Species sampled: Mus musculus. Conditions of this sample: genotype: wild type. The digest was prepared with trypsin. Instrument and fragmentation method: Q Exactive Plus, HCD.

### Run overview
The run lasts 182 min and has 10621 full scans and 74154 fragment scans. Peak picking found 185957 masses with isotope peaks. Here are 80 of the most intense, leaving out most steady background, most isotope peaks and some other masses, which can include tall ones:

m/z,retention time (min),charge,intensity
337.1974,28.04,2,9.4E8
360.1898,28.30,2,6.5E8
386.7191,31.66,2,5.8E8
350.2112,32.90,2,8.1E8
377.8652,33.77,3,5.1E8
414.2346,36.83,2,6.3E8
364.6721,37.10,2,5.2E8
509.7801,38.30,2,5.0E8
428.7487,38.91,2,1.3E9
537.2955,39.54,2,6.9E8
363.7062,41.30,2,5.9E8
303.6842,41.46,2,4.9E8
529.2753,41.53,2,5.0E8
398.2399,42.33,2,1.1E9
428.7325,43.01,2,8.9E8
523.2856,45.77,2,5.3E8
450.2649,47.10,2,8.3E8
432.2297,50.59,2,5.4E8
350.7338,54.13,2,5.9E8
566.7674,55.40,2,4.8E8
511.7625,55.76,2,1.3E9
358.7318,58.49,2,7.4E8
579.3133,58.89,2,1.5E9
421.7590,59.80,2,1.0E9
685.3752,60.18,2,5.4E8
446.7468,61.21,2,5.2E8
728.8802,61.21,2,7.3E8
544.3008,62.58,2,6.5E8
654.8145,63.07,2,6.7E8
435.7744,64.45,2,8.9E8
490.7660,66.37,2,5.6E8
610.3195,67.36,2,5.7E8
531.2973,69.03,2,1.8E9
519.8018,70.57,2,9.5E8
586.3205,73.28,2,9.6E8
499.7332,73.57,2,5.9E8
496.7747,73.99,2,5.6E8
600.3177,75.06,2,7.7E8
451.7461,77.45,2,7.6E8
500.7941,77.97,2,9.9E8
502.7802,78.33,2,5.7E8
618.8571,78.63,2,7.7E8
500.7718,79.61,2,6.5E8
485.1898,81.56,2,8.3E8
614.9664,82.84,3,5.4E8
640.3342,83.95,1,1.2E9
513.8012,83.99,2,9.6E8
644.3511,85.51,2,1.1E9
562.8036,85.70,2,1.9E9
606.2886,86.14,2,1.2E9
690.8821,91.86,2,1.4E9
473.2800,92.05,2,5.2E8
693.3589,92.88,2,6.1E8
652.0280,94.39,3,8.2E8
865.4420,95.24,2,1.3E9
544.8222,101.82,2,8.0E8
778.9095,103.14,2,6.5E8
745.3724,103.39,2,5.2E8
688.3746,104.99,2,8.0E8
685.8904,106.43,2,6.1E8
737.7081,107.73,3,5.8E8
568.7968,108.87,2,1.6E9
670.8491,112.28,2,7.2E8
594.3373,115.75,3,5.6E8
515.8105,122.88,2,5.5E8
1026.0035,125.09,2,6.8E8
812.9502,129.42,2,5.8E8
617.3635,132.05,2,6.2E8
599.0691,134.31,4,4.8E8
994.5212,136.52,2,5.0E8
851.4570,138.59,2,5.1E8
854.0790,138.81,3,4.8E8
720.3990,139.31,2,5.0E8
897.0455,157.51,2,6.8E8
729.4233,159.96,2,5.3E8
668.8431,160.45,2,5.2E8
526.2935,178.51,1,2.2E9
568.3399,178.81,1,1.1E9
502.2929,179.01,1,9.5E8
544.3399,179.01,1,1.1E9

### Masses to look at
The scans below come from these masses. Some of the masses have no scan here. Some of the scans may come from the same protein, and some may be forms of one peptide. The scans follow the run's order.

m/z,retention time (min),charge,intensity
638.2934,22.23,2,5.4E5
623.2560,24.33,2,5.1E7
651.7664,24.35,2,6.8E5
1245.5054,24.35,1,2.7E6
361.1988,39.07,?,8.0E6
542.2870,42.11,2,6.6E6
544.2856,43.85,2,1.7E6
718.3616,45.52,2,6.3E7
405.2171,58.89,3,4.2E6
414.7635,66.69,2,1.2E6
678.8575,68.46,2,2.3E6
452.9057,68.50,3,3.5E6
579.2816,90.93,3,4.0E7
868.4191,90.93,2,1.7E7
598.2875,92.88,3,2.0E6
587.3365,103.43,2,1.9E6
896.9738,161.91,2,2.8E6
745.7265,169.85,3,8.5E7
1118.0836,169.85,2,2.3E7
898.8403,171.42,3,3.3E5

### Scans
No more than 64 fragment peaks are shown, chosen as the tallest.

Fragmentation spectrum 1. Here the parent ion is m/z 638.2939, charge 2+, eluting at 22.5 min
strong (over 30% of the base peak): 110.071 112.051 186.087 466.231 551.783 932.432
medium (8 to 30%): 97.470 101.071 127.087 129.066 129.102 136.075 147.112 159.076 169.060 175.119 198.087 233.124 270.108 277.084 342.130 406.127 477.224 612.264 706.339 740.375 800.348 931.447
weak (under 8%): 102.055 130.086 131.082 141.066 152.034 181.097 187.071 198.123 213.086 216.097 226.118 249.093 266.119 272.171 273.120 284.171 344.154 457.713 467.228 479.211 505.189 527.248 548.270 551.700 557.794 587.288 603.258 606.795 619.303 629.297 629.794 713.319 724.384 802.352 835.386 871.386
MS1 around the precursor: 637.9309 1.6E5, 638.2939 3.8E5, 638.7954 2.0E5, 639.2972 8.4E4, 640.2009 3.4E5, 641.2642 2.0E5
First choice: ASGQPQ[Deamidated]SAAASGDK
How sure: 90%
Alternatives: none found
From: ADP-ribosylation factor GTPase-activating protein 1 (Arfgap1, Q9EPJ9)
Fragment annotation: 147.11: y1; 477.22: y5; 548.27: y6; 619.30: y7; 706.34: y8; 835.39: y9; 932.43: y10; 159.08: b2; 216.10: b3; 344.15: b4; 129.10: y1-H2O; 130.09: y1-NH3; 457.71: y10-H2O 2+; 141.07: b2-H2O; 198.09: b3-H2O; 131.08: a2; 629.30: prec-H2O 2+; 273.12: int SGQ; 527.25: int PQ[Deamidated]SAAA; 101.07: imm. Q; 629.79: prec-H2O 2+ 13C

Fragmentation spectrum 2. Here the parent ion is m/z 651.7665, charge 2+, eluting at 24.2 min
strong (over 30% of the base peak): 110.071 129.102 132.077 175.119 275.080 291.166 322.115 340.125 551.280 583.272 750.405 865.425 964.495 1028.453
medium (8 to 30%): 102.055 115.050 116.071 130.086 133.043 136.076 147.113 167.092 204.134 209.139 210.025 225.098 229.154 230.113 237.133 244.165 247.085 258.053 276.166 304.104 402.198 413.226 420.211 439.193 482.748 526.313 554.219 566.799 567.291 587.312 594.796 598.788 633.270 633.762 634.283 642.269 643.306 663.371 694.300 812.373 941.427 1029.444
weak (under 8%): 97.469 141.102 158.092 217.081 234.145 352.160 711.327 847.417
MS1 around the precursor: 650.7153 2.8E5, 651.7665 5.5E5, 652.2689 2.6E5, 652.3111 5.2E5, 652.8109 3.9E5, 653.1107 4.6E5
First choice: NC[Carbamidomethyl]SETQYE[Carbamidomethyl]SK
How sure: 70%
Alternatives: none found
From: 14-3-3 protein gamma (Ywhag, P61982), if the peptide is right
Fragment annotation: 147.11: y1; 234.15: y2; 420.21: y3; 583.27: y4; 711.33: y5; 812.37: y6; 941.43: y7; 1028.45: y8; 275.08: b2; 129.10: y1-H2O; 130.09: y1-NH3; 402.20: y3-H2O; 694.30: y5-NH3; 258.05: b2-NH3; 247.09: a2; 102.06: imm. E; 133.04: imm. C(cam); 136.08: imm. Y

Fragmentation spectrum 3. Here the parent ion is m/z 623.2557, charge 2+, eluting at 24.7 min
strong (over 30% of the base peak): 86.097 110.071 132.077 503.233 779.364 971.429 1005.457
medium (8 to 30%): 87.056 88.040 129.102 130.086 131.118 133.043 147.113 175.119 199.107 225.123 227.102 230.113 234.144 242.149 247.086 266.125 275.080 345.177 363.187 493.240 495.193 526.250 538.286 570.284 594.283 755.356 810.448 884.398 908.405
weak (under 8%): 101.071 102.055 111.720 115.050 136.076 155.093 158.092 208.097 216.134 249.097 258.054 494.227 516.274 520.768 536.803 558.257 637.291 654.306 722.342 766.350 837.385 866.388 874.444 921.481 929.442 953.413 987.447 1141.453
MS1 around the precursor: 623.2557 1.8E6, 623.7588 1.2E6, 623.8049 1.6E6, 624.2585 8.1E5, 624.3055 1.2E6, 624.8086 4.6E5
First choice: NC[Carbamidomethyl]SETQYESK
How sure: 99%
Alternatives: none found
From: 14-3-3 protein gamma (Ywhag, P61982)
Fragment annotation: 147.11: y1; 234.14: y2; 363.19: y3; 526.25: y4; 654.31: y5; 755.36: y6; 884.40: y7; 971.43: y8; 275.08: b2; 129.10: y1-H2O; 130.09: y1-NH3; 216.13: y2-H2O; 345.18: y3-H2O; 866.39: y7-H2O; 953.41: y8-H2O; 258.05: b2-NH3; 87.06: a1; 247.09: a2; 101.07: imm. Q; 102.06: imm. E; 133.04: imm. C(cam); 136.08: imm. Y

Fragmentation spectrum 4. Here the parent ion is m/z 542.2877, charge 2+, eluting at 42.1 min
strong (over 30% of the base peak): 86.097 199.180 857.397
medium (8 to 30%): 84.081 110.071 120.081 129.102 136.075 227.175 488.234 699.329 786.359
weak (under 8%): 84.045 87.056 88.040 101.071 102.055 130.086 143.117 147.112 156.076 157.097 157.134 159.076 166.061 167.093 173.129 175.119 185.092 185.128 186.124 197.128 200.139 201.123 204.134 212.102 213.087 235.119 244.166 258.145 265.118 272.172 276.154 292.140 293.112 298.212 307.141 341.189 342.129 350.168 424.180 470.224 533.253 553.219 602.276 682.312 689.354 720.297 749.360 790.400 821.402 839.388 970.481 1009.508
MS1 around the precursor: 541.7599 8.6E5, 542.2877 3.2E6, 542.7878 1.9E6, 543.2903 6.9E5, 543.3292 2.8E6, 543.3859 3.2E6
First choice: ILASPNPDEK
How sure: 99%
Alternatives: none found
From: Syntaxin-1A (Stx1a, O35526)
Fragment annotation: 147.11: y1; 276.15: y2; 488.23: y4; 602.28: y5; 699.33: y6; 350.17: y6 2+; 786.36: y7; 857.40: y8; 970.48: y9; 227.18: b2; 298.21: b3; 129.10: y1-H2O; 130.09: y1-NH3; 258.15: y2-H2O; 470.22: y4-H2O; 839.39: y8-H2O; 790.40: b8-H2O; 199.18: a2; 157.10: int SP-CO; 157.13: int LA-CO; 159.08: int AS; 185.09: int SP; 185.13: int LA; 212.10: int PN; 213.09: int PD; 342.13: int PDE; 424.18: int PNPD; 553.22: int PNPDE; 84.05: imm. E-H2O; 84.08: imm. K-NH3; 86.10: imm. L/I; 87.06: imm. N; 88.04: imm. D; 102.06: imm. E

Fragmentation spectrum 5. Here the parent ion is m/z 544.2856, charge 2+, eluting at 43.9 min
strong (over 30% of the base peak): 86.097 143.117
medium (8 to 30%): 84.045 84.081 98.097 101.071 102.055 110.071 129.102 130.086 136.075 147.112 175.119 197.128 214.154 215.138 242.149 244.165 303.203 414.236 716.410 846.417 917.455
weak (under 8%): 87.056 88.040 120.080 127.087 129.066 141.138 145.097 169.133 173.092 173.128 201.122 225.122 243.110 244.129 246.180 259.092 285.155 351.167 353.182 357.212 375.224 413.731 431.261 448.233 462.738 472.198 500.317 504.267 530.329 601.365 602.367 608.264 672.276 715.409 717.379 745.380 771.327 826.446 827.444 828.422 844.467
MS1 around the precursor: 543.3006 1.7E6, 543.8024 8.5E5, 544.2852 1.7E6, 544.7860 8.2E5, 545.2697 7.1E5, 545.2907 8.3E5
First choice: [Carbamidomethyl]-IAENVEEVK
How sure: 75%
Alternatives: none found
From: Syntaxin-1A (Stx1a, O35526), if the peptide is right
Fragment annotation: 147.11: y1; 246.18: y2; 375.22: y3; 504.27: y4; 717.38: y6; 846.42: y7; 917.46: y8; 242.15: b2; 129.10: y1-H2O; 130.09: y1-NH3; 357.21: y3-H2O; 353.18: b3-H2O; 143.12: a1; 214.15: a2; 259.09: int EE; 84.05: imm. E-H2O; 84.08: imm. K-NH3; 86.10: imm. L/I; 87.06: imm. N; 102.06: imm. E

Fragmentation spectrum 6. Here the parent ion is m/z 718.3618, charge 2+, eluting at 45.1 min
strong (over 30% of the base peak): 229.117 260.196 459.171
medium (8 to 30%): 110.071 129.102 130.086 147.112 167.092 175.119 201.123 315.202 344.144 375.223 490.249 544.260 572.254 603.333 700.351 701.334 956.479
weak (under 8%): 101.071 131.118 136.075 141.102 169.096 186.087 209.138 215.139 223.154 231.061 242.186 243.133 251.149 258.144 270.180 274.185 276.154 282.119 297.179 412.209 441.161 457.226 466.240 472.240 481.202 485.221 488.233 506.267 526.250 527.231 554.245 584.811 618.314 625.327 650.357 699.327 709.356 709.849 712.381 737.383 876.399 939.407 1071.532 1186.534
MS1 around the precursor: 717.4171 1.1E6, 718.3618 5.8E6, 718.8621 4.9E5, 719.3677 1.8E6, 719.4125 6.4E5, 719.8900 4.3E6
First choice: [Carbamidomethyl]-HSAILASPNPDEK
How sure: 40%
Alternatives: H[Carbamidomethyl]SAILASPNPDEK (confidence 30%)
These differ only in where the modification sits.
From: Syntaxin-1A (Stx1a, O35526), if the peptide is right
Fragment annotation (top candidate): 147.11: y1; 276.15: y2; 488.23: y4; 699.33: y6; 282.12: b2; 466.24: b4; 650.36: b6; 737.38: b7; 129.10: y1-H2O; 130.09: y1-NH3; 258.14: y2-H2O; 167.09: a1; 709.36: prec-H2O 2+; 709.85: prec-NH3 2+; 110.07: imm. H

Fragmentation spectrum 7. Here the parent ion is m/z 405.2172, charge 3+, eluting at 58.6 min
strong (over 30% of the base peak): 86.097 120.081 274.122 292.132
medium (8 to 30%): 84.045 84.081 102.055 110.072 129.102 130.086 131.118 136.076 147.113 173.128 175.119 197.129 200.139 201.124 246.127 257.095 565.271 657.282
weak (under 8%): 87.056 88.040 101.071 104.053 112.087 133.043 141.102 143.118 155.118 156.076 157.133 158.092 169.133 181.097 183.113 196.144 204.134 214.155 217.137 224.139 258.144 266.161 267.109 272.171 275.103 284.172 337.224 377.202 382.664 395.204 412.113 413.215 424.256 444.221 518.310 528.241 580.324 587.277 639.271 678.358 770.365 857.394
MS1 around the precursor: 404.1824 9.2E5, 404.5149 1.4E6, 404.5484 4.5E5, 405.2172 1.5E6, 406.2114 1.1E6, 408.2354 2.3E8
First choice: QLISLEDEHK picked at isotope +2
How sure: 99%
Alternatives: none found
From: Islet cell autoantigen 1 (Ica1, P97411)
Fragment annotation: 147.11: y1; 284.17: y2; 413.22: y3; 528.24: y4; 657.28: y5; 770.37: y6; 857.39: y7; 129.10: y1-H2O; 130.09: y1-NH3; 266.16: y2-H2O; 395.20: y3-H2O; 639.27: y5-H2O; 224.14: b2-H2O; 337.22: b3-H2O; 424.26: b4-H2O; 101.07: a1; 214.16: a2; 84.05: imm. E-H2O; 84.08: imm. K-NH3; 86.10: imm. L/I; 88.04: imm. D; 102.06: imm. E; 110.07: imm. H

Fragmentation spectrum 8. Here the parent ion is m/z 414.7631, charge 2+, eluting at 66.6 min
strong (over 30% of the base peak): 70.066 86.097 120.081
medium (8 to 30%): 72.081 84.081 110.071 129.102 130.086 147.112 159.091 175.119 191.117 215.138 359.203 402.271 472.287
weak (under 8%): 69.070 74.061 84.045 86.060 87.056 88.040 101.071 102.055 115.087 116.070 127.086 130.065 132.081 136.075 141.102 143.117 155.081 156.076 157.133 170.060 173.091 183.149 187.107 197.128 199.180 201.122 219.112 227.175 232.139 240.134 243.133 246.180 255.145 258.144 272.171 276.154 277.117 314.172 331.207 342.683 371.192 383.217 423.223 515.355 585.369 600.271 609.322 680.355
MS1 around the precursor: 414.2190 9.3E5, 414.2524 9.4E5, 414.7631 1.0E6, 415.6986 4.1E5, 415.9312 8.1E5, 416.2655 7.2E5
First choice: EAIIGVVK
How sure: 90%
Alternatives: none found
From: Myocardin-related transcription factor B (Mrtfb, P59759)
Fragment annotation: 147.11: y1; 246.18: y2; 402.27: y4; 515.36: y5; 314.17: b3; 129.10: y1-H2O; 130.09: y1-NH3; 102.06: a1; 173.09: a2; 72.08: imm. V; 84.05: imm. E-H2O; 84.08: imm. K-NH3; 86.10: imm. L/I

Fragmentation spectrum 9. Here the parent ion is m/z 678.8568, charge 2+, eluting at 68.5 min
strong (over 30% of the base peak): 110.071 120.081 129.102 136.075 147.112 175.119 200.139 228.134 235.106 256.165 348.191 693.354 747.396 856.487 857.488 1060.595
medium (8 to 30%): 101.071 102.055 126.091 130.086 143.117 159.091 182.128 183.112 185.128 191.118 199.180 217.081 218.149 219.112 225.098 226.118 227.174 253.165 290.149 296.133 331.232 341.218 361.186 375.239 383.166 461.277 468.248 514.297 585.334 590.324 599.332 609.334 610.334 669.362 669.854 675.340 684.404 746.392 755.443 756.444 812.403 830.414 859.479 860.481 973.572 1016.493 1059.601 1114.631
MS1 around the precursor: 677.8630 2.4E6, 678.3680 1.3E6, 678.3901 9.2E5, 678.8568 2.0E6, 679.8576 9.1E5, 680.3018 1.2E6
First choice: QVLWHPQYGTK
How sure: 99%
Alternatives: none found
From: Latexin (Lxn, P70202)
Fragment annotation: 147.11: y1; 468.25: y4; 693.35: y6; 830.41: y7; 1016.49: y8; 228.13: b2; 341.22: b3; 129.10: y1-H2O; 130.09: y1-NH3; 675.34: y6-H2O; 812.40: y7-H2O; 101.07: a1; 200.14: a2; 669.85: prec-H2O 2+; 110.07: imm. H; 136.08: imm. Y; 159.09: imm. W

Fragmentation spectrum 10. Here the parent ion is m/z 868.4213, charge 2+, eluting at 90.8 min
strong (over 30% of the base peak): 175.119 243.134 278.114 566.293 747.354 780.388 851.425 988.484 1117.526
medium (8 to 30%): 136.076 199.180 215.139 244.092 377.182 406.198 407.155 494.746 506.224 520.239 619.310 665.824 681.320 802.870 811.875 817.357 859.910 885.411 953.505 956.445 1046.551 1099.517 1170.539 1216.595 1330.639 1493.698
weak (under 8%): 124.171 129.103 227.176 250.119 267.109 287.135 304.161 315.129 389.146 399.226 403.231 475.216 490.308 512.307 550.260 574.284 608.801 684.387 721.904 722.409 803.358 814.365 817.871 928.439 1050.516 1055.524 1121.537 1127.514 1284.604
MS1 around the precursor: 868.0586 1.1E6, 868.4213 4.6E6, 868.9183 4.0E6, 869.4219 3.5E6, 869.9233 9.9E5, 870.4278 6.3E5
First choice: IEYNVEHAVDYVER
How sure: 99%
Alternatives: none found
From: Syntaxin-1A (Stx1a, O35526)
Fragment annotation: 175.12: y1; 304.16: y2; 403.23: y3; 566.29: y4; 681.32: y5; 780.39: y6; 851.43: y7; 988.48: y8; 494.75: y8 2+; 1117.53: y9; 1216.60: y10; 608.80: y10 2+; 1330.64: y11; 665.82: y11 2+; 1493.70: y12; 747.35: y12 2+; 811.88: y13 2+; 243.13: b2; 406.20: b3; 520.24: b4; 619.31: b5; 885.41: b7; 956.45: b8; 1055.52: b9; 1170.54: b10; 287.14: y2-NH3; 1099.52: y9-H2O; 550.26: y9-H2O 2+; 802.87: y13-H2O 2+; 803.36: y13-NH3 2+; 215.14: a2; 859.91: prec-NH3 2+; 250.12: int YN-CO; 267.11: int EH; 278.11: int YN; 377.18: int YNV; 389.15: int EYN-H2O; 407.16: int EYN; 506.22: int EYNV; 136.08: imm. Y

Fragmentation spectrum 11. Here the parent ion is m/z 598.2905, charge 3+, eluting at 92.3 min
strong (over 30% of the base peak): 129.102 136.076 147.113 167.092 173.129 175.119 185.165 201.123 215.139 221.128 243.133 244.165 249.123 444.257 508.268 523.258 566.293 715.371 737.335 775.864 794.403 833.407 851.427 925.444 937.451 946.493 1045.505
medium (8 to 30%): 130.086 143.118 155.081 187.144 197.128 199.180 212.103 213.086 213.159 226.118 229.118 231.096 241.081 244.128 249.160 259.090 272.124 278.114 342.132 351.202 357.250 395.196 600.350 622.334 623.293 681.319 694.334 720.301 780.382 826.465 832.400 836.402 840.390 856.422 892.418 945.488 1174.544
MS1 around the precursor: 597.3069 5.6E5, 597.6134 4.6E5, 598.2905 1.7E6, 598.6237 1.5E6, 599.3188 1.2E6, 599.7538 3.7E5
Compared with scan 10, the neutral mass is about 57.02 Da heavier. Shared peaks include scan 10's b2, y1, y4, y5, y6 and y7. Moved by the same mass, divided by the ion's charge: that scan's y8 to 1045.51, y8 2+ to 523.26, y9 to 1174.54, y11 2+ to 694.33, y12 2+ to 775.86.
First choice: IEYNVEH[Carbamidomethyl]AVDYVER
How sure: 90%
Alternatives: none found
From: Syntaxin-1A (Stx1a, O35526)
Fragment annotation: 175.12: y1; 566.29: y4; 681.32: y5; 780.38: y6; 851.43: y7; 1045.51: y8; 523.26: y8 2+; 1174.54: y9; 694.33: y11 2+; 775.86: y12 2+; 840.39: y13 2+; 243.13: b2; 833.41: y7-H2O; 215.14: a2; 136.08: imm. Y

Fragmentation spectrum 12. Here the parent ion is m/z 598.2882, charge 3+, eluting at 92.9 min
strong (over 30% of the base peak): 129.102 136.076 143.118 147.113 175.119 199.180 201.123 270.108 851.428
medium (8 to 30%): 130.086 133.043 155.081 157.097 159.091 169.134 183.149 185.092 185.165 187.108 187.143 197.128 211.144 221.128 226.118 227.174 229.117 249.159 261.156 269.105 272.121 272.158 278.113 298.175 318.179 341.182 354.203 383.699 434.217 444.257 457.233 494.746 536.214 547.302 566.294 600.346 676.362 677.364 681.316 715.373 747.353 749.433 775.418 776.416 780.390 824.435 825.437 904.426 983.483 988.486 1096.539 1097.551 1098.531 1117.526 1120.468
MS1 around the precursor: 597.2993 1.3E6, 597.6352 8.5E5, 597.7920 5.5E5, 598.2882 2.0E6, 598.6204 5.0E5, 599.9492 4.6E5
Same precursor as scan 11. A modification may sit on another residue here, which would move the fragments between the two sites. Recurring here: that scan's y1, y4, y5, y6 and y7.
First choice: [Carbamidomethyl]-IEYNVEHAVDYVER
How sure: 70%
Alternatives: none found
From: Syntaxin-1A (Stx1a, O35526), if the peptide is right
Fragment annotation: 175.12: y1; 566.29: y4; 681.32: y5; 780.39: y6; 851.43: y7; 988.49: y8; 494.75: y8 2+; 1117.53: y9; 747.35: y12 2+; 143.12: a1; 272.16: a2; 136.08: imm. Y

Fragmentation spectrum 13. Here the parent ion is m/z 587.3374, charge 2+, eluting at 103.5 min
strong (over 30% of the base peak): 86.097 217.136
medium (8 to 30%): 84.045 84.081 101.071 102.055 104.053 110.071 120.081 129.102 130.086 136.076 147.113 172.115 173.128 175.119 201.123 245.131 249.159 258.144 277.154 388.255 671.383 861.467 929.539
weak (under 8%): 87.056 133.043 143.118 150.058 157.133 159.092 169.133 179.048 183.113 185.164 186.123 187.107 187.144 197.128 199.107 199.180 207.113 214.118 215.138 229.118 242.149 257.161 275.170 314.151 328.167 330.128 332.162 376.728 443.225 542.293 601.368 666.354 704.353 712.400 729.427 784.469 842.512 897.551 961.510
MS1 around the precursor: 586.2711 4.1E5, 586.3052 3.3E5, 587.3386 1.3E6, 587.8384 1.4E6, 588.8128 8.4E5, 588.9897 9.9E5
First choice: MLSLQNVIQK
How sure: 99%
Alternatives: none found
From: Armadillo repeat-containing protein 1 (Armc1, Q9D7A8)
Fragment annotation: 147.11: y1; 275.17: y2; 388.26: y3; 601.37: y5; 729.43: y6; 842.51: y7; 929.54: y8; 245.13: b2; 332.16: b3; 129.10: y1-H2O; 130.09: y1-NH3; 257.16: y2-H2O; 258.14: y2-NH3; 712.40: y6-NH3; 314.15: b3-H2O; 217.14: a2; 173.13: int LS-CO; 183.11: int LS-H2O; 186.12: int NV-CO; 201.12: int LS; 214.12: int NV; 242.15: int LQ; 443.23: int SLQN; 84.05: imm. Q-NH3; 84.08: imm. K-NH3; 86.10: imm. L/I; 87.06: imm. N; 101.07: imm. Q; 104.05: imm. M

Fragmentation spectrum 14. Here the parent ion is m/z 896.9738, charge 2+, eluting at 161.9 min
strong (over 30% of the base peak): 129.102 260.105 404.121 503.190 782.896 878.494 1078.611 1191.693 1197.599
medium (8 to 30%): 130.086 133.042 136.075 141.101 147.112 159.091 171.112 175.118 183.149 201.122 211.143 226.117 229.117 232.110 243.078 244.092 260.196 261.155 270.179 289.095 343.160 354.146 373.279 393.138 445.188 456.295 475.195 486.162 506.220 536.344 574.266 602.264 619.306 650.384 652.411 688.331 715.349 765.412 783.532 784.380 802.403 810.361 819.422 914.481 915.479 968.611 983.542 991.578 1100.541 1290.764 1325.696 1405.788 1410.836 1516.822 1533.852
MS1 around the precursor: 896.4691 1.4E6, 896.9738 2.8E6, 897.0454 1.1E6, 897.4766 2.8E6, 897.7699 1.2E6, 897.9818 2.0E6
First choice: VC[Carbamidomethyl]QDVLSLLDNYLIK
How sure: 99%
Alternatives: none found
From: 14-3-3 protein gamma (Ywhag, P61982)
Fragment annotation: 147.11: y1; 260.20: y2; 373.28: y3; 536.34: y4; 650.38: y5; 765.41: y6; 878.49: y7; 991.58: y8; 1078.61: y9; 1191.69: y10; 1290.76: y11; 1405.79: y12; 1533.85: y13; 260.11: b2; 503.19: b4; 129.10: y1-H2O; 130.09: y1-NH3; 1516.82: y13-NH3; 486.16: b4-NH3; 232.11: a2; 475.20: a4; 201.12: int LS; 229.12: int LD; 244.09: int QD; 289.10: int C[Carbamidomethyl]Q; 343.16: int QDV; 393.14: int DNY; 404.12: int C[Carbamidomethyl]QD; 506.22: int LDNY; 133.04: imm. C(cam); 136.08: imm. Y

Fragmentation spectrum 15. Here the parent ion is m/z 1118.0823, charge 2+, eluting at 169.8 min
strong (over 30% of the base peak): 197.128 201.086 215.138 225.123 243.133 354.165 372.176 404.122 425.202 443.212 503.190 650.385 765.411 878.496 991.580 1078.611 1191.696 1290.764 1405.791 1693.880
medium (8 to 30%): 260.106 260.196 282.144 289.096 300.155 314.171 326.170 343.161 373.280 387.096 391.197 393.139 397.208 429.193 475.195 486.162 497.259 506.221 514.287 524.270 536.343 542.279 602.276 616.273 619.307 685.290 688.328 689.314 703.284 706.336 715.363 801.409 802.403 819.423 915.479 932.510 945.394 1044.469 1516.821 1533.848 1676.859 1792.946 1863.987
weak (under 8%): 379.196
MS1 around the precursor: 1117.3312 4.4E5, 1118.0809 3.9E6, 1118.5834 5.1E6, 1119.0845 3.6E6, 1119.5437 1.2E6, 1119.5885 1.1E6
Against scan 14, this peptide measures about 442.22 Da heavier. Recurring here: that scan's y6, y7, y8, y9, y10, y11, y12 and y13. Moved by the same mass: scan 14's b4 to 945.39 (b8 here).
First choice: ELEAVC[Carbamidomethyl]QDVLSLLDNYLIK
How sure: 99%
Alternatives: none found
From: 14-3-3 protein gamma (Ywhag, P61982)
Fragment annotation: 260.20: y2; 373.28: y3; 536.34: y4; 650.39: y5; 765.41: y6; 878.50: y7; 991.58: y8; 1078.61: y9; 1191.70: y10; 1290.76: y11; 1405.79: y12; 1533.85: y13; 1693.88: y14; 1792.95: y15; 1863.99: y16; 243.13: b2; 372.18: b3; 443.21: b4; 542.28: b5; 945.39: b8; 1044.47: b9; 1516.82: y13-NH3; 1676.86: y14-NH3; 225.12: b2-H2O; 354.17: b3-H2O; 425.20: b4-H2O; 524.27: b5-H2O; 215.14: a2; 514.29: a5; 201.09: int EA; 260.11: int VC[Carbamidomethyl]; 282.14: int EAV-H2O; 289.10: int C[Carbamidomethyl]Q; 300.16: int EAV; 314.17: int LEA; 343.16: int QDV; 391.20: int NYL; 393.14: int DNY; 404.12: int C[Carbamidomethyl]QD; 503.19: int VC[Carbamidomethyl]QD; 506.22: int LDNY

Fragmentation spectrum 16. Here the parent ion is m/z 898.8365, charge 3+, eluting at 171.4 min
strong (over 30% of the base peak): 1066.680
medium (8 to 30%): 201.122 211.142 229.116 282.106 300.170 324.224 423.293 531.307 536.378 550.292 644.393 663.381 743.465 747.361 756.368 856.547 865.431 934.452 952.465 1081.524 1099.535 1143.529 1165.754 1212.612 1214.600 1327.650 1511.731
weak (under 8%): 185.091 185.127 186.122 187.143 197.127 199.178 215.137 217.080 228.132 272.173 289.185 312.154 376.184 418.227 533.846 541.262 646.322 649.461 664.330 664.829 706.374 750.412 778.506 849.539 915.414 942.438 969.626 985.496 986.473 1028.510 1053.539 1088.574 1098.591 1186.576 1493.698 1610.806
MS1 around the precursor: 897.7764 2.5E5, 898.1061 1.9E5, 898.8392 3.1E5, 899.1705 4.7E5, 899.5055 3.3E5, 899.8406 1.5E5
First choice: AIIDHISDSFLDTTVPLLVLIEAAK
How sure: 99%
Alternatives: none found
From: Catenin alpha-3 (Ctnna3, Q65CL1)
Fragment annotation: 289.19: y3; 418.23: y4; 531.31: y5; 644.39: y6; 743.47: y7; 856.55: y8; 969.63: y9; 1066.68: y10; 533.85: y10 2+; 1165.75: y11; 185.13: b2; 550.29: b5; 663.38: b6; 750.41: b7; 865.43: b8; 952.47: b9; 1099.54: b10; 1212.61: b11; 1327.65: b12; 664.33: b12 2+; 201.12: y2-NH3; 934.45: b9-H2O; 1081.52: b10-H2O; 541.26: b10-H2O 2+; 1511.73: b14-H2O; 756.37: b14-H2O 2+; 1610.81: b15-H2O; 197.13: int VP; 211.14: int PL; 217.08: int DT; 229.12: int ID; 324.22: int PLL; 376.18: int FLD; 423.29: int VPLL; 536.38: int PLLVL; 649.46: int PLLVLI; 664.83: b12 2+ 13C

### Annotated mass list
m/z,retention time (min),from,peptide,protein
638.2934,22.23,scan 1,ASGQPQ[Deamidated]SAAASGDK,Arfgap1
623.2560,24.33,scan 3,NC[Carbamidomethyl]SETQYESK,Ywhag
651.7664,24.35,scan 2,NC[Carbamidomethyl]SETQYE[Carbamidomethyl]SK (uncertain),"Ywhag, if the peptide is right"
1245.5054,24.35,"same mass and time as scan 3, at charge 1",NC[Carbamidomethyl]SETQYESK,Ywhag
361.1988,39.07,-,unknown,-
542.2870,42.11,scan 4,ILASPNPDEK,Stx1a
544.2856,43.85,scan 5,[Carbamidomethyl]-IAENVEEVK (uncertain),"Stx1a, if the peptide is right"
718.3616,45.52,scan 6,[Carbamidomethyl]-HSAILASPNPDEK (only a guess),"Stx1a, if the peptide is right"
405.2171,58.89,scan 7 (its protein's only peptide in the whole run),QLISLEDEHK picked at isotope +2,Ica1 (rests on one peptide)
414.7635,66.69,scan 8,EAIIGVVK,Mrtfb
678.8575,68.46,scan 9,QVLWHPQYGTK,Lxn
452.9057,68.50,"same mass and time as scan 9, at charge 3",QVLWHPQYGTK,Lxn
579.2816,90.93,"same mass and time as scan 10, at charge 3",IEYNVEHAVDYVER,Stx1a
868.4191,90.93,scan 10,IEYNVEHAVDYVER,Stx1a
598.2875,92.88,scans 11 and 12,IEYNVEH[Carbamidomethyl]AVDYVER,Stx1a
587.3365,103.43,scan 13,MLSLQNVIQK,Armc1
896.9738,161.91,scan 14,VC[Carbamidomethyl]QDVLSLLDNYLIK,Ywhag
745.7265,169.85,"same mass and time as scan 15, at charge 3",ELEAVC[Carbamidomethyl]QDVLSLLDNYLIK,Ywhag
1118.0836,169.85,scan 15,ELEAVC[Carbamidomethyl]QDVLSLLDNYLIK,Ywhag
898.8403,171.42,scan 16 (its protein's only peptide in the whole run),AIIDHISDSFLDTTVPLLVLIEAAK,Ctnna3 (rests on one peptide)

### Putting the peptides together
- Scans 3, 14 and 15: 3 peptides of 14-3-3 protein gamma (Ywhag, P61982). These scans cover residues 92-120 of its 247 residues. Scan 2 may belong here too.
- Scans 4, 10 and 11: 2 peptides of Syntaxin-1A (Stx1a, O35526). These scans cover residues 61-70 and 233-246 of its 288 residues. Scans 5, 6 and 12 may belong here too.